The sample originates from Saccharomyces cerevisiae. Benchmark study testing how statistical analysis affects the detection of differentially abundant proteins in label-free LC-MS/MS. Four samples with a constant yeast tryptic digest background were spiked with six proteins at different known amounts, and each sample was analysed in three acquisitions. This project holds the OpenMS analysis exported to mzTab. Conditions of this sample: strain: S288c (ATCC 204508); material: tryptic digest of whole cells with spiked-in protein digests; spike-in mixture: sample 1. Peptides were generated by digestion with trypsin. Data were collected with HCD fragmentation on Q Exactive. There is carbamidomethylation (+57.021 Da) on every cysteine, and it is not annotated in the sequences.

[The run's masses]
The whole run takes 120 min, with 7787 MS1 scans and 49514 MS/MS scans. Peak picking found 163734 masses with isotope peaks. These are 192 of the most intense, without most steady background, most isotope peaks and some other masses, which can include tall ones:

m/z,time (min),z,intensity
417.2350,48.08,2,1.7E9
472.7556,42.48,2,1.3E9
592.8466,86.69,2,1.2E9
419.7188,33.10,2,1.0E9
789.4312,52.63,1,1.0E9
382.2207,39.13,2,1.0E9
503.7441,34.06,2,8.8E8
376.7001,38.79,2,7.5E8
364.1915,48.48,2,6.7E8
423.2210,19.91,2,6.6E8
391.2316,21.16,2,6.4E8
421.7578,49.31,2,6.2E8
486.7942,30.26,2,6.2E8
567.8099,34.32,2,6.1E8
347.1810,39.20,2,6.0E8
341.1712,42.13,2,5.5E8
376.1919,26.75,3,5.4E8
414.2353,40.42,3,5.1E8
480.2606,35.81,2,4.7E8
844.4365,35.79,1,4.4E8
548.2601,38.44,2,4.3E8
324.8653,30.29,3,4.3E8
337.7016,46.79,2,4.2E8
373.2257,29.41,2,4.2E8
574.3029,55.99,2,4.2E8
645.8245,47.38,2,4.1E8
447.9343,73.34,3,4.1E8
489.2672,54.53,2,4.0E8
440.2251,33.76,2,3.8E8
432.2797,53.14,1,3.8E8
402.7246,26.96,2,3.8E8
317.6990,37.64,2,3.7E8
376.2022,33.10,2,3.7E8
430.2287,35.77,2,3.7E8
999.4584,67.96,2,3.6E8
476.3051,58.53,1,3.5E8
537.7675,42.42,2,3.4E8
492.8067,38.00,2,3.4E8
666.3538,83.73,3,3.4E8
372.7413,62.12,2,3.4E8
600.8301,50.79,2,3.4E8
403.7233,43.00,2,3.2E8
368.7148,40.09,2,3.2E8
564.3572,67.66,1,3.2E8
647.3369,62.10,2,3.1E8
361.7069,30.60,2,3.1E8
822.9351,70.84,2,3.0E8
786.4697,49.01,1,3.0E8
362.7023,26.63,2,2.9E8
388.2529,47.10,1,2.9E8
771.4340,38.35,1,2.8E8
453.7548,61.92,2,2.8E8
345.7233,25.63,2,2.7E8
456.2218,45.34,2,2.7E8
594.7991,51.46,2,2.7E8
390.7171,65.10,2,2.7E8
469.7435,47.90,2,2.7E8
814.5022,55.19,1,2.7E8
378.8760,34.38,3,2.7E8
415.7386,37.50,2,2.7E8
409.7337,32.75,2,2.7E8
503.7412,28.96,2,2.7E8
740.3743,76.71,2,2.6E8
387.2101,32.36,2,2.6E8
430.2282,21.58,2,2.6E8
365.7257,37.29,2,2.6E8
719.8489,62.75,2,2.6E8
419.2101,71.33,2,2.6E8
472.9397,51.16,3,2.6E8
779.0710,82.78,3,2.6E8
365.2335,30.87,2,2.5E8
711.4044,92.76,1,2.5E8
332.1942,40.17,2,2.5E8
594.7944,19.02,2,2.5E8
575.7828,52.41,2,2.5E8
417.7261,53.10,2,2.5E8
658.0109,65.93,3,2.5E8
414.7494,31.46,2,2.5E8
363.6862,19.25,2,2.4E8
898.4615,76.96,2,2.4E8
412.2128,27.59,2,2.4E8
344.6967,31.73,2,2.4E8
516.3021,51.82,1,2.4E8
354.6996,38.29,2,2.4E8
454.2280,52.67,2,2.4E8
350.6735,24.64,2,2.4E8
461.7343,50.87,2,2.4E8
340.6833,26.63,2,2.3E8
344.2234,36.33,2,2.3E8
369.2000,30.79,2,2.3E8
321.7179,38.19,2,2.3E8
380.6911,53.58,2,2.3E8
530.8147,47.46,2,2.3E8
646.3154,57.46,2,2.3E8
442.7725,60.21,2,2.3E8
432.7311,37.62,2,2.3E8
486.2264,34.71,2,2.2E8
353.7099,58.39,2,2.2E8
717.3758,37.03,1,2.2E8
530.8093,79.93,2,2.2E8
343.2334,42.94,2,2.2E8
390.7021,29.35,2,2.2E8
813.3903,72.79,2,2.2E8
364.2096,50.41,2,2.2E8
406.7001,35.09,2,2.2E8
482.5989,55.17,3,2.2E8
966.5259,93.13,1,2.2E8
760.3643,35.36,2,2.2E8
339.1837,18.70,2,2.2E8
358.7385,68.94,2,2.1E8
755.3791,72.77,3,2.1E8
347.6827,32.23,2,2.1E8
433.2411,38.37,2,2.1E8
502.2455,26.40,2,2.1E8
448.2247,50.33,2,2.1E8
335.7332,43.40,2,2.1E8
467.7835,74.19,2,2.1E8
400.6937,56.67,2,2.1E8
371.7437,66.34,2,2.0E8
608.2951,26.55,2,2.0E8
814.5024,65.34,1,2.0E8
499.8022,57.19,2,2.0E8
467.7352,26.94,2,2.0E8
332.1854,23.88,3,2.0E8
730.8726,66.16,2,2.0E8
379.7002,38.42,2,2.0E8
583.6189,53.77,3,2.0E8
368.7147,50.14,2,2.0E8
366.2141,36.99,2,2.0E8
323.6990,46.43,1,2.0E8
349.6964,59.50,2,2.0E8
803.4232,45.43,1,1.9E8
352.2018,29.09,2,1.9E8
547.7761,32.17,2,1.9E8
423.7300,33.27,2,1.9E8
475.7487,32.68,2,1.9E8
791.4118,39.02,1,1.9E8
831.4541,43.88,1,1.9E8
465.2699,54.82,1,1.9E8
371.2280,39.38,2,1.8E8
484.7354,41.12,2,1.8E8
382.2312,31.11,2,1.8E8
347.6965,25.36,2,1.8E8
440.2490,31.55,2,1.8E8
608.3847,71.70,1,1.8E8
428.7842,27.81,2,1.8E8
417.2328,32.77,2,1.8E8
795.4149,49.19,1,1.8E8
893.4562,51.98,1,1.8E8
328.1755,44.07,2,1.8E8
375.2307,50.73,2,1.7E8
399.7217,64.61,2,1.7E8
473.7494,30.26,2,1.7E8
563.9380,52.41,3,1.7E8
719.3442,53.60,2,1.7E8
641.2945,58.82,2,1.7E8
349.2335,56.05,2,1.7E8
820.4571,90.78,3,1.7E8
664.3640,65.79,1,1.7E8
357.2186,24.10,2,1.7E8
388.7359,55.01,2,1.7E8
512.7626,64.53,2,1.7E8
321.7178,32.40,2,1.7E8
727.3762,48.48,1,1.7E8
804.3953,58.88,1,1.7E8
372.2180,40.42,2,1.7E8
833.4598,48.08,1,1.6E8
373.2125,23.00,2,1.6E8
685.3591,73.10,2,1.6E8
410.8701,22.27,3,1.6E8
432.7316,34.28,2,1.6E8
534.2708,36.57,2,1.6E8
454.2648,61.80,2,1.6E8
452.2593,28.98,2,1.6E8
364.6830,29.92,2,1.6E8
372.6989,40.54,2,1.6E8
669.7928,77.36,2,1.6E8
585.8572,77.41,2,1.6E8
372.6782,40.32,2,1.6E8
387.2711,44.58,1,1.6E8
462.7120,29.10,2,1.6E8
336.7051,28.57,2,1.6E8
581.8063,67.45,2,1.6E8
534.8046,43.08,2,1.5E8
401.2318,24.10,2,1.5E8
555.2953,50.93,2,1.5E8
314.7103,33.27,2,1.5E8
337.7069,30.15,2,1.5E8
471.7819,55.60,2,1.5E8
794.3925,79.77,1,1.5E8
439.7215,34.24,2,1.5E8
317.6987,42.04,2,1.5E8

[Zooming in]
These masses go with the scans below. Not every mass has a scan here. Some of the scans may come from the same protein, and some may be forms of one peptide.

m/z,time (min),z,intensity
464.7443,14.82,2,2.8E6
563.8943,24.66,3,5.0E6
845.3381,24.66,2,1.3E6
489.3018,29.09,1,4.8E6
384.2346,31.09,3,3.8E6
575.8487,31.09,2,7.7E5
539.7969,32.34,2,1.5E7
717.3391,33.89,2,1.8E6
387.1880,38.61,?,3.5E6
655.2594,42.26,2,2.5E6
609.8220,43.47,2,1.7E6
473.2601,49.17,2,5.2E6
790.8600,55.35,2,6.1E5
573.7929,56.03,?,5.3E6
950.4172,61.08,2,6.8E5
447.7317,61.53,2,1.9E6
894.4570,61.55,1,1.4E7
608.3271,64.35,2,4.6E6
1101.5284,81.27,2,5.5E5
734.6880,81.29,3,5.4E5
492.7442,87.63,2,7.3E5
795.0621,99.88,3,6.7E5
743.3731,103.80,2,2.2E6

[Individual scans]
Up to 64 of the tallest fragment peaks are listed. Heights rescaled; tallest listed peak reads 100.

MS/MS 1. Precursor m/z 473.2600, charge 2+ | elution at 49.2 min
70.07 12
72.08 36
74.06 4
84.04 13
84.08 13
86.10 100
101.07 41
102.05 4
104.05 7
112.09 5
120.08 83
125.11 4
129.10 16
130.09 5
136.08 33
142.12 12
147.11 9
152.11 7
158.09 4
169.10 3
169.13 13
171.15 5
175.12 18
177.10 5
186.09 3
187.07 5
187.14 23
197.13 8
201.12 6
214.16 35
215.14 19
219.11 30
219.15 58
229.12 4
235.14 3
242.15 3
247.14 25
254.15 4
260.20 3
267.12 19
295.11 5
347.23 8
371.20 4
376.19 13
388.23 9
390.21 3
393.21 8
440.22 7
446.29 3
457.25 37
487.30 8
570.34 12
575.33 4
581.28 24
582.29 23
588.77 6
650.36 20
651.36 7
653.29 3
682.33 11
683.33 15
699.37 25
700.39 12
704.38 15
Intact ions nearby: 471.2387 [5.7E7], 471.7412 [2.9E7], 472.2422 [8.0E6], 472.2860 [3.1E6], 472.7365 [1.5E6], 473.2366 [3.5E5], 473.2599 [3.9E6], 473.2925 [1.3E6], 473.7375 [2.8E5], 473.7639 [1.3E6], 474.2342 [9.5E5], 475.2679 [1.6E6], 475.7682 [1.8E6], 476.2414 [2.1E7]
Annotation: y1 +R (175.12) | y4 +PAN (457.25) | y5 +I (570.34) | y6 +E (699.37) | b2 +FV (247.14) | b3 +E (376.19) | y1-17 (158.09) | y4-17 (440.22) | a2 (219.15) | PA internal (169.10) | AN internal (186.09) | VE-28 internal (201.12) | VE internal (229.12) | imm. P (70.07) | imm. V (72.08) | imm. E-18 (84.04) | imm. L/I (86.10) | imm. E (102.05) | imm. R-17 (112.09) | imm. F (120.08)
Likeliest peptide: FVEIPANR 0.98

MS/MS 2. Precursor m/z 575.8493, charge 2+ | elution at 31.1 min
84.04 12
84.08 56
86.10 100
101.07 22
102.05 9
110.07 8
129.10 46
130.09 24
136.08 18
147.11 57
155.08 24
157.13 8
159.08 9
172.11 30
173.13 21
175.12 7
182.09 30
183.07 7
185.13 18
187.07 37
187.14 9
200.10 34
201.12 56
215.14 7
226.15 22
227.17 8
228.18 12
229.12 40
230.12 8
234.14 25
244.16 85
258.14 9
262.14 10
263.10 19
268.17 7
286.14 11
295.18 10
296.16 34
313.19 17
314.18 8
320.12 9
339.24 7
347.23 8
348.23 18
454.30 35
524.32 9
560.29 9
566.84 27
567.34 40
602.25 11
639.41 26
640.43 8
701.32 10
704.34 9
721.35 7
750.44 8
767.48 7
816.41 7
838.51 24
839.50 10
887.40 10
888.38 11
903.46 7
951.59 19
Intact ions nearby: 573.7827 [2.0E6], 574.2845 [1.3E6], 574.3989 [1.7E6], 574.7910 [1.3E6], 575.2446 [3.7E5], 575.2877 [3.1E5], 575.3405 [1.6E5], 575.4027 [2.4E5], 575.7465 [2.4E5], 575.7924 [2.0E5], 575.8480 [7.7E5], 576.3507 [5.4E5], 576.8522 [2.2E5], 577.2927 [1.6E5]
Annotation: y1 +K (147.11) | y2 +P (244.16) | y4 +PL (454.30) | y6 +GK (639.41) | y7 +Q (767.48) | y8 +A (838.51) | y9 +L (951.59) | b2 +QA (200.10) | b3 +L (313.19) | y1-18 (129.10) | y1-17 (130.09) | y2-18 (226.15) | y3-18 (339.24) | y7-17 (750.44) | b2-18 (182.09) | b2-17 (183.07) | b3-18 (295.18) | b3-17 (296.16) | a1 (101.07) | a2 (172.11) | prec-18(2+) (566.84) | prec-17(2+) (567.34) | AL-28 internal (157.13) | AL internal (185.13) | QGK internal (314.18) | imm. Q-17 (84.04) | imm. K-17 (84.08) | imm. L/I (86.10)
Likeliest peptide: QALAQGKPLPK 0.99

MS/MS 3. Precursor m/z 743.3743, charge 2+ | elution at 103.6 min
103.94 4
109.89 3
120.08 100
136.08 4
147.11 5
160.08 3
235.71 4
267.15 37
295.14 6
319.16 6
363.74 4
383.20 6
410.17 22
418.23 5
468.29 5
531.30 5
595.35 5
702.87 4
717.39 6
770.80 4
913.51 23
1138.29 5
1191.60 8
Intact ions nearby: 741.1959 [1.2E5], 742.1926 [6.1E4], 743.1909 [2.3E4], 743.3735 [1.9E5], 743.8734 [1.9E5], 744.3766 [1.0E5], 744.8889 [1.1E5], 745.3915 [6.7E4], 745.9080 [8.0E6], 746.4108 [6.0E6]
Annotation: y1 +K (147.11) | y3 +GD (319.16) | y4 +V (418.23) | y6 +WL (717.39) | y8 +PV (913.51) | y10 +DY (1191.60) | b2 +FF (295.14) | b3 +D (410.17) | a2 (267.15) | PVW internal (383.20) | imm. F (120.08) | imm. Y (136.08)
Likeliest peptide: FFDYPVWLVGDK 0.99

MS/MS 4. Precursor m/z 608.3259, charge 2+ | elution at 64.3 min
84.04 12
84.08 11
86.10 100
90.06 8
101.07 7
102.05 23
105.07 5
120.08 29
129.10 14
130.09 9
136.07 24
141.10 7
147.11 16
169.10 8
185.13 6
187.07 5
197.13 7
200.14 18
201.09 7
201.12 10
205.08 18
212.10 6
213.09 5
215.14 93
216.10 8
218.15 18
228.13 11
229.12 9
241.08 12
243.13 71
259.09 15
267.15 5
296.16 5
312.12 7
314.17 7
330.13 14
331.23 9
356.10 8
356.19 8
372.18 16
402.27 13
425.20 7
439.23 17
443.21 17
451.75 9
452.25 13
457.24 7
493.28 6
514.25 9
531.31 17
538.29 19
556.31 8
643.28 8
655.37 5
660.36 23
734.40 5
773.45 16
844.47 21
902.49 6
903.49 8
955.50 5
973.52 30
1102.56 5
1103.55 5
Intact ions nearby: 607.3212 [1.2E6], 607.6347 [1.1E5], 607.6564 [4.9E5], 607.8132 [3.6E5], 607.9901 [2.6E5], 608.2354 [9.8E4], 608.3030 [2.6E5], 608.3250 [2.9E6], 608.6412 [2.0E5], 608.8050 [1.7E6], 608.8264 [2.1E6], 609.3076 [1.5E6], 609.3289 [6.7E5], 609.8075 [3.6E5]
Annotation: y1 +K (147.11) | y2 +A (218.15) | y3 +I (331.23) | y4 +A (402.27) | y5 +E (531.31) | y6 +E (660.36) | y7 +L (773.45) | y8 +A (844.47) | y9 +E (973.52) | y10 +E (1102.56) | b2 +LE (243.13) | b3 +E (372.18) | b4 +A (443.21) | b5 +L (556.31) | y1-18 (129.10) | y1-17 (130.09) | y2-18 (200.14) | y2-17 (201.12) | y9-18 (955.50) | b4-18 (425.20) | b5-18 (538.29) | a2 (215.14) | AL internal (185.13) | EA internal (201.09) | EE-18 internal (241.08) | EE internal (259.09) | EAL-18 internal (296.16) | EEA-18 internal (312.12) | EAL internal (314.17) | EEA internal (330.13) | imm. E-18 (84.04) | imm. K-17 (84.08) | imm. L/I (86.10) | imm. E (102.05) | y10 iso1 (1103.55)
Likeliest peptide: LEEALEEAIAK 0.99

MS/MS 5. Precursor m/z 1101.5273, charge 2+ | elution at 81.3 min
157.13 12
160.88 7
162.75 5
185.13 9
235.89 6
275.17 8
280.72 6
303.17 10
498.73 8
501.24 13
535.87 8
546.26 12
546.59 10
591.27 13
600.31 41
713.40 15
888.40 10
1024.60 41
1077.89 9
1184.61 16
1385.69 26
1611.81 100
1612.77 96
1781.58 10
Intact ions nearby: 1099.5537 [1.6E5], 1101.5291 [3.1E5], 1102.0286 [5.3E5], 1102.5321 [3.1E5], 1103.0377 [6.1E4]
Annotation: y3 +YYR (501.24) | y4 +V (600.31) | y5 +I (713.40) | y8 +PTL (1024.60) | y9 +C (1184.61) | y11 +SN (1385.69) | y13 +PE (1611.81) | b2 +AI (185.13) | b5 +ENY (591.27) | a2 (157.13)
Likeliest peptide: AIENYPESNCPTLIVYYR 0.90

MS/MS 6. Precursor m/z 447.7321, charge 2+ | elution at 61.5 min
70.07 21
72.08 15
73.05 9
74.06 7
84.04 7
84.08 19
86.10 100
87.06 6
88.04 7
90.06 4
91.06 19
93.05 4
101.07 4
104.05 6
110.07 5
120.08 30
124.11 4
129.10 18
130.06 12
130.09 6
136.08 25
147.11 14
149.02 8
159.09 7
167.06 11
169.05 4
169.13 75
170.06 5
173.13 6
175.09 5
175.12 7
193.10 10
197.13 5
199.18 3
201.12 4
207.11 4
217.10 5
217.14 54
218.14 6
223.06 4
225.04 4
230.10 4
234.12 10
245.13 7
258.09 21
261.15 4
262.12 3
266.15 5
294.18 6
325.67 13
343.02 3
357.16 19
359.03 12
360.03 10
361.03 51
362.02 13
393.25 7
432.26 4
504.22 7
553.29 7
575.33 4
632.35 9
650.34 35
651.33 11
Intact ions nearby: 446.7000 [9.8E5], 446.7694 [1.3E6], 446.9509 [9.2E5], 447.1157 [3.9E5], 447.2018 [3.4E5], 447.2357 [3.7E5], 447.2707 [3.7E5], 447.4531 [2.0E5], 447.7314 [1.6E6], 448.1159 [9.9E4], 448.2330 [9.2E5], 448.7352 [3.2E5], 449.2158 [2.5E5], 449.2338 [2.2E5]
Annotation: y1 +K (147.11) | y2 +F (294.18) | y3 +V (393.25) | y4 +C (553.29) | y5 +P (650.34) | y5(2+) (325.67) | b2 +IM (245.13) | y1-18 (129.10) | y1-17 (130.09) | a2 (217.14) | PCV internal (357.16) | PCVF internal (504.22) | imm. P (70.07) | imm. V (72.08) | imm. K-17 (84.08) | imm. L/I (86.10) | imm. M (104.05) | imm. F (120.08)
Likeliest peptide: IMPCVFK 0.98

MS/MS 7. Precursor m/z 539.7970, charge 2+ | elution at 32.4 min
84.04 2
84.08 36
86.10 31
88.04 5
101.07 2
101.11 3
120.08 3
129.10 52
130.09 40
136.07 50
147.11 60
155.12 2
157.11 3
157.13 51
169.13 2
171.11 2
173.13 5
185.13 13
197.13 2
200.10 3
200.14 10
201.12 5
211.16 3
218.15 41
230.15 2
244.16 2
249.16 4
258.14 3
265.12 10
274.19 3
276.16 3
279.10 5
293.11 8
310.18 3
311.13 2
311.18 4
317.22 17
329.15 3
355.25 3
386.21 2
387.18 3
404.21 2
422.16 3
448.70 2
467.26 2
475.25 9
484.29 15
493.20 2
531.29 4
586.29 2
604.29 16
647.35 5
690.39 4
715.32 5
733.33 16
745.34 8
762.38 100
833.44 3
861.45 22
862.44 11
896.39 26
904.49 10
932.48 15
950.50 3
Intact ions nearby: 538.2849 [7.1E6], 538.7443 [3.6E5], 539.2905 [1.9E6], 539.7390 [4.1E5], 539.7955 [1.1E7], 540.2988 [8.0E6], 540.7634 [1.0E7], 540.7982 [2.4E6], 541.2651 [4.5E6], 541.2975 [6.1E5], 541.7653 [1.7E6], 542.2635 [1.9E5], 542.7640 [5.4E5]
Annotation: y1 +K (147.11) | y2 +A (218.15) | y3 +V (317.22) | b3 +RVV (355.25) | b4 +E (484.29) | b5 +Y (647.35) | b6 +D (762.38) | b7 +V (861.45) | b8 +A (932.48) | y1-18 (129.10) | y1-17 (130.09) | y2-18 (200.14) | y2-17 (201.12) | y8-18 (904.49) | b4-17 (467.26) | prec-17(2+) (531.29) | VA internal (171.11) | EY-28 internal (265.12) | YD internal (279.10) | EY internal (293.11) | imm. E-18 (84.04) | imm. K-17 (84.08) | imm. D (88.04) | imm. K (101.11) | imm. Y (136.07)
Likeliest peptide: RVVEYDVAK 0.99

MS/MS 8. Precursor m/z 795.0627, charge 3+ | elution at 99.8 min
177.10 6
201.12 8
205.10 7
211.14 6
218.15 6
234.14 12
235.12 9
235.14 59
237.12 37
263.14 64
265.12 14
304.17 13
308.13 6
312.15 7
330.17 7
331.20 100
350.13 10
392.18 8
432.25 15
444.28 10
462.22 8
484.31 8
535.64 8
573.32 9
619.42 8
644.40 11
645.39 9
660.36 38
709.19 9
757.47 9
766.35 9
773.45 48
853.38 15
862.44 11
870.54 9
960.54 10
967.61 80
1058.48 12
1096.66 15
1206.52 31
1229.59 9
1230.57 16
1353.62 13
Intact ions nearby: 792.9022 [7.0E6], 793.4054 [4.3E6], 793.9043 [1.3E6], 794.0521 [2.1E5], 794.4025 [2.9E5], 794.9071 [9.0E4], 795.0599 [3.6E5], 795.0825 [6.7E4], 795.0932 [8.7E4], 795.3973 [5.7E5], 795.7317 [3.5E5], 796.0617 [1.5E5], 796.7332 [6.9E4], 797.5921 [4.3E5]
Annotation: y2 +SK (234.14) | y3 +P (331.20) | y4 +I (444.28) | y5 +E (573.32) | y6 +S (660.36) | y7 +L (773.45) | b2 +TY (265.12) | b11 (1206.52) | b12 +F (1353.62) | b16(2+) (862.44) | a2 (237.12) | SL internal (201.12) | IP internal (211.14) | LSE-18 internal (312.15) | LSE internal (330.17)
Likeliest peptide: TYSLYHPSADAFASVLSEIPSK 0.90

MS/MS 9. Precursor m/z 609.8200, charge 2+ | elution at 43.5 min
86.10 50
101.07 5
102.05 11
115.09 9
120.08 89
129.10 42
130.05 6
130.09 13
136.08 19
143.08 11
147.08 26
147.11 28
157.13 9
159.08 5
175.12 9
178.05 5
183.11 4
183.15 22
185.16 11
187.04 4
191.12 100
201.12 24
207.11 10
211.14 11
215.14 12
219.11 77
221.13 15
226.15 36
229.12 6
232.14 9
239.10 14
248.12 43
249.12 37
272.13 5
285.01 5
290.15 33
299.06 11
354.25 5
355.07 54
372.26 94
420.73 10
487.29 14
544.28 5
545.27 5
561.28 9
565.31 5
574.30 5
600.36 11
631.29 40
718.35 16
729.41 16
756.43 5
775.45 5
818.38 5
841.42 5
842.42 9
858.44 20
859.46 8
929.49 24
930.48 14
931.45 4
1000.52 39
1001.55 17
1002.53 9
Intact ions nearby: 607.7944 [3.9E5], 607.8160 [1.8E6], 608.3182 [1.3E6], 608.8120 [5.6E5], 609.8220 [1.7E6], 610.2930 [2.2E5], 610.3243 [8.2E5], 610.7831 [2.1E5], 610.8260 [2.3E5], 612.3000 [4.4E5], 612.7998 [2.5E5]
Annotation: none
Likeliest peptide: no reliable match

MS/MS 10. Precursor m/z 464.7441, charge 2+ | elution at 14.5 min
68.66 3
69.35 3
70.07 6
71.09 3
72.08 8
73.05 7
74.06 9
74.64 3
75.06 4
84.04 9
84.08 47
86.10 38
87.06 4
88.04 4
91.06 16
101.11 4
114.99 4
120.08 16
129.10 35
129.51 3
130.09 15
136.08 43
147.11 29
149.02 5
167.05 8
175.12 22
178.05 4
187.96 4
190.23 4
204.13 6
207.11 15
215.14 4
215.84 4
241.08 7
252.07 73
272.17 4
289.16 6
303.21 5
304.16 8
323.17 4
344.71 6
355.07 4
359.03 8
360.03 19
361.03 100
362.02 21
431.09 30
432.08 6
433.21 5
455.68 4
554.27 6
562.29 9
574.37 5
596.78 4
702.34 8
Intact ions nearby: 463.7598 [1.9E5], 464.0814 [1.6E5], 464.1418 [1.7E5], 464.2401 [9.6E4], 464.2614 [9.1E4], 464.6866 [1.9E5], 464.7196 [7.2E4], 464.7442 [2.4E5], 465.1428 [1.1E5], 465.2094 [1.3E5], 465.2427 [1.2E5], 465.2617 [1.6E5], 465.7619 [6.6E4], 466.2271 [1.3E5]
Annotation: none
Likeliest peptide: no confident match

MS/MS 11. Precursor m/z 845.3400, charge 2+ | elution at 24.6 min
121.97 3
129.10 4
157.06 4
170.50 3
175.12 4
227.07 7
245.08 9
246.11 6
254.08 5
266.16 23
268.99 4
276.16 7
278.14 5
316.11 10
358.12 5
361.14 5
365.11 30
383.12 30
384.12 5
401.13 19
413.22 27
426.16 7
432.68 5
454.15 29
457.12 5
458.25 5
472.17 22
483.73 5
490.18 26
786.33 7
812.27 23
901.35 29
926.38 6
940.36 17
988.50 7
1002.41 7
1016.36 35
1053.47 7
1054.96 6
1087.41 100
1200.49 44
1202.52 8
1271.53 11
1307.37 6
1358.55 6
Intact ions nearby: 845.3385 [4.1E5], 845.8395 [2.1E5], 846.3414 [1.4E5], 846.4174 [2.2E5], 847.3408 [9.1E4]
Annotation: y2 +KE (276.16) | y3 +H (413.22) | y6 +DEE (786.33) | y7 +D (901.35) | y8 +D (1016.36) | y9 +A (1087.41) | y10 +I (1200.49) | y11 +A (1271.53) | y12 +S (1358.55) | b2 +ED (245.08) | b5 +SSA (490.18) | b2-18 (227.07) | b4-18 (401.13) | b5-18 (472.17) | SSA internal (246.11) | HK internal (266.16) | DSSA internal (361.14)
Likeliest peptide: EDSSAIADDDEEHKE 0.99

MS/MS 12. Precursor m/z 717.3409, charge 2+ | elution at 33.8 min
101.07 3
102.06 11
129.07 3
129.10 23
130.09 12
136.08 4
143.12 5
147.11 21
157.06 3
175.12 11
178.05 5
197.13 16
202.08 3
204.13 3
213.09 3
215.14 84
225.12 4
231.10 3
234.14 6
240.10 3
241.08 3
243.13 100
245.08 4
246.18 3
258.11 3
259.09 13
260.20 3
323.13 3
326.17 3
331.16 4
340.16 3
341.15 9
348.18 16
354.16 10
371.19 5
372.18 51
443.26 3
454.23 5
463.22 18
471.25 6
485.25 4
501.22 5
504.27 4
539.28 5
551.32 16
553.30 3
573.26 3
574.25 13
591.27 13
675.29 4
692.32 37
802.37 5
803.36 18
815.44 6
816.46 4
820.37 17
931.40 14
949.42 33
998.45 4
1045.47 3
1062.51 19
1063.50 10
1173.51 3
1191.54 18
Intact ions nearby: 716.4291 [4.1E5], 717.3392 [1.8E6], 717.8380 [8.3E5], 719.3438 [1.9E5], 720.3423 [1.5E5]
Annotation: y1 +K (147.11) | y2 +S (234.14) | y3 +N (348.18) | y4 +D (463.22) | y5 +Q (591.27) | y6 +T (692.32) | y7 +Q (820.37) | y8 +E (949.42) | y9 +L (1062.51) | y10 +E (1191.54) | b2 +LE (243.13) | b3 +E (372.18) | b4 +L (485.25) | y1-18 (129.10) | y1-17 (130.09) | y3-17 (331.16) | y5-18 (573.26) | y5-17 (574.25) | y6-17 (675.29) | y7-18 (802.37) | y7-17 (803.36) | y8-18 (931.40) | y9-17 (1045.47) | b2-18 (225.12) | b3-18 (354.16) | a2 (215.14) | NS internal (202.08) | EE-28 internal (231.10) | EQ-18 internal (240.10) | EQ internal (258.11) | EE internal (259.09) | LEQ internal (371.19) | EELE internal (501.22) | imm. Q (101.07) | imm. E (102.06)
Likeliest peptide: LEELEQTQDNSK 0.99

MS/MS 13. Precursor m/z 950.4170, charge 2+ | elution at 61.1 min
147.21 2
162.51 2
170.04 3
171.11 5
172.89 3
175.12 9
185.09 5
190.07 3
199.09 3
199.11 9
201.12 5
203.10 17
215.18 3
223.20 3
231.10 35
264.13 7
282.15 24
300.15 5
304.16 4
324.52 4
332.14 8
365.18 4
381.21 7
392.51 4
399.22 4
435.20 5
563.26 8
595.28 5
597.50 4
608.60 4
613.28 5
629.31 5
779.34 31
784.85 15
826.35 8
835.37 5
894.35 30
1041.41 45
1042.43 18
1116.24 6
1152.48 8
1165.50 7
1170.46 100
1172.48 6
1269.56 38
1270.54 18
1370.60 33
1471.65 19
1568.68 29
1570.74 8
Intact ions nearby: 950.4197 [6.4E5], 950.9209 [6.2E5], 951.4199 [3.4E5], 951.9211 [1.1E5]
Annotation: y1 +R (175.12) | y2 +E (304.16) | y3 +M (435.20) | y4 +Q (563.26) | y6 +SE (779.34) | y7 +D (894.35) | y8 +F (1041.41) | y9 +E (1170.46) | y10 +V (1269.56) | y11 +T (1370.60) | y12 +T (1471.65) | y13 +P (1568.68) | y13(2+) (784.85) | y14(2+) +T (835.37) | b2 +TE (231.10) | b3 +T (332.14) | y9-18 (1152.48) | b6-18 (613.28) | a2 (203.10) | TP-28 internal (171.11) | TP internal (199.11) | TV internal (201.12) | TPT-18 internal (282.15) | TPT internal (300.15) | PTTV internal (399.22)
Likeliest peptide: TETPTTVEFDSEQMER 0.99

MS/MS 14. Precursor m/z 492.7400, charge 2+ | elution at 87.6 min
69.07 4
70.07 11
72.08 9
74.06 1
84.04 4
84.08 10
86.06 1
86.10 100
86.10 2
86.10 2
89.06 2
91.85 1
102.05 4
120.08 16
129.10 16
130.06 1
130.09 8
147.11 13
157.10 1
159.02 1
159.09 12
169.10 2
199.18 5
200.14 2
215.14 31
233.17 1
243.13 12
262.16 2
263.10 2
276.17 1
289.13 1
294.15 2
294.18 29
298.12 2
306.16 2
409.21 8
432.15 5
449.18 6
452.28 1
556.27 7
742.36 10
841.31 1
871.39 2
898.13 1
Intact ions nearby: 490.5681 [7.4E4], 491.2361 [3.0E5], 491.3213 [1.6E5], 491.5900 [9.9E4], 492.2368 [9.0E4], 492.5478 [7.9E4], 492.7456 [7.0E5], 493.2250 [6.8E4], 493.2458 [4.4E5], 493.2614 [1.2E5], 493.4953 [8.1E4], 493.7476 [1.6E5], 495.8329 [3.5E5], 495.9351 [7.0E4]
Annotation: y1 +K (147.11) | y2 +F (294.18) | y3 +D (409.21) | y4 +F (556.27) | y5 +W (742.36) | y6 +E (871.39) | b2 +IE (243.13) | y1-18 (129.10) | y1-17 (130.09) | y2-18 (276.17) | a2 (215.14) | FD internal (263.10) | WFD internal (449.18) | imm. E-18 (84.04) | imm. K-17 (84.08) | imm. L/I (86.10) | imm. E (102.05) | imm. F (120.08) | imm. W (159.09)
Likeliest peptide: IEWFDFK 0.90

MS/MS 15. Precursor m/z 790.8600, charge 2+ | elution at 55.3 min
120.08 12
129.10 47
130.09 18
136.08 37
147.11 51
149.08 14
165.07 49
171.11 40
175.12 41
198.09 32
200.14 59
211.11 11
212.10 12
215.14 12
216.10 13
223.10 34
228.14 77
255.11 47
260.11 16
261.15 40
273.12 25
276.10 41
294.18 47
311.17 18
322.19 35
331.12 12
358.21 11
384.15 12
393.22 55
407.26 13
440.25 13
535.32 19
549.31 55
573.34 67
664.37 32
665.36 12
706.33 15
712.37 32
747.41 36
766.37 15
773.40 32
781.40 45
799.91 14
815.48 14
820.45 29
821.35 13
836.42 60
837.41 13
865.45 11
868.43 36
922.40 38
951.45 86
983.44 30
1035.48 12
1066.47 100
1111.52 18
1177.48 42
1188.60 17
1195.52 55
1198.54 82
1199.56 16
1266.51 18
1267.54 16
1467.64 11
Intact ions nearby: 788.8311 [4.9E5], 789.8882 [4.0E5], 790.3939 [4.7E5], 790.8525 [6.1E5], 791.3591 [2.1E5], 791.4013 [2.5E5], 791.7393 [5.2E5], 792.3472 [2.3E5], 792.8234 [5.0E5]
Annotation: y1 +K (147.11) | y2 +F (294.18) | y3 +I (407.26) | y4 +Q (535.32) | y5 +E (664.37) | y7 +GD (836.42) | y8 +N(deam) (951.45) | y9 +D (1066.47) | y10 +E (1195.52) | y14 (1467.64) | b2 +LG (171.11) | b3 +G (228.14) | y1-18 (129.10) | y1-17 (130.09) | y10-18 (1177.48) | a3 (200.14) | GSA-18 internal (198.09) | GSA internal (216.10) | GGSA internal (273.12) | imm. F (120.08)
Likeliest peptide: LGGSAEDN(deam)GDEQIFK 0.98

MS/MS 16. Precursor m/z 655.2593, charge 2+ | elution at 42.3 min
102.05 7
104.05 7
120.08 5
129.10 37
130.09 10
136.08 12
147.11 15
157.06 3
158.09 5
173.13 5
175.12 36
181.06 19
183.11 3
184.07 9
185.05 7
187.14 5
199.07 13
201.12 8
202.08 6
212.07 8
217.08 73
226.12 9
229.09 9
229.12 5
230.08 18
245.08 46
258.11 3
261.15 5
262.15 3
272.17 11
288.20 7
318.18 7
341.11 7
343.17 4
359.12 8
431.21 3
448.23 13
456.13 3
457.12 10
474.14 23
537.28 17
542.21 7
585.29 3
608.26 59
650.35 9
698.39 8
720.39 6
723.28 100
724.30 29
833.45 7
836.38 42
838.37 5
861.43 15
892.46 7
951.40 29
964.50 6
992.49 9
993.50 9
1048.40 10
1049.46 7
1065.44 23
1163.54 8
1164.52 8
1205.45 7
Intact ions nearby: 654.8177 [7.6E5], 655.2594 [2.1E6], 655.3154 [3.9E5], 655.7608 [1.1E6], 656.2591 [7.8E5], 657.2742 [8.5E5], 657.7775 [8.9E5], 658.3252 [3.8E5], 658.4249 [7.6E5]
Annotation: y1 +R (175.12) | y2 +I (288.20) | y3 +C (448.23) | y4 +C (608.26) | y5 +D (723.28) | y6 +I (836.38) | y7 +D (951.40) | y8 +N (1065.44) | b2 +DE (245.08) | b3 +N (359.12) | b4 +D (474.14) | y1-17 (158.09) | y3-17 (431.21) | y8-17 (1048.40) | b3-18 (341.11) | b4-18 (456.13) | b4-17 (457.12) | a2 (217.08) | DI-28 internal (201.12) | ND-28 internal (202.08) | DI internal (229.12) | ND internal (230.08) | imm. E (102.05)
Likeliest peptide: DENDIDCCIR 0.99

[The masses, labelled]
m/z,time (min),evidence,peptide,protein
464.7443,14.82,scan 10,unknown,-
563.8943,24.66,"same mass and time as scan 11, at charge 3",EDSSAIADDDEEHKE,LHP1
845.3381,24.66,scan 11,EDSSAIADDDEEHKE,LHP1
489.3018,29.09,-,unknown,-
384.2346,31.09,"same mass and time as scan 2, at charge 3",QALAQGKPLPK,IMP4
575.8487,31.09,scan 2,QALAQGKPLPK,IMP4
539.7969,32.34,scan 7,RVVEYDVAK,YPT1
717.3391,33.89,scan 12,LEELEQTQDNSK,DCP2
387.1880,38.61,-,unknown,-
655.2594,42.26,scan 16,DENDIDCCIR,DCP2
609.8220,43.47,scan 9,unknown,-
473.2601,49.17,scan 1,FVEIPANR,PLP2
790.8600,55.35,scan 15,LGGSAEDN(deam)GDEQIFK,YMR315W
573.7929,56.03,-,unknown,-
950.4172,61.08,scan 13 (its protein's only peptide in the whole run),TETPTTVEFDSEQMER,IMP2' (rests on one peptide)
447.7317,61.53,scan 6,IMPCVFK,RTG2
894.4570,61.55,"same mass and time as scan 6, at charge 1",IMPCVFK,RTG2
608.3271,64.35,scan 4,LEEALEEAIAK,PLP2
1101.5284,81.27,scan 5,AIENYPESNCPTLIVYYR,PLP2
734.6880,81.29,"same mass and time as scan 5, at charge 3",AIENYPESNCPTLIVYYR,PLP2
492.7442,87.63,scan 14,IEWFDFK,DCP2
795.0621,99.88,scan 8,TYSLYHPSADAFASVLSEIPSK,PDR5
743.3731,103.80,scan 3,FFDYPVWLVGDK,URE2

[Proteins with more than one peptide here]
- Scans 1, 4 and 5: 3 peptides of Phosducin-like protein 2 (PLP2, Q12017). These scans cover residues 40-50 and 169-194 of its 286 residues.
- Scans 12, 14 and 16: 3 peptides of m7GpppN-mRNA hydrolase (DCP2, P53550). These scans cover residues 139-148, 202-208 and 642-653 of its 970 residues.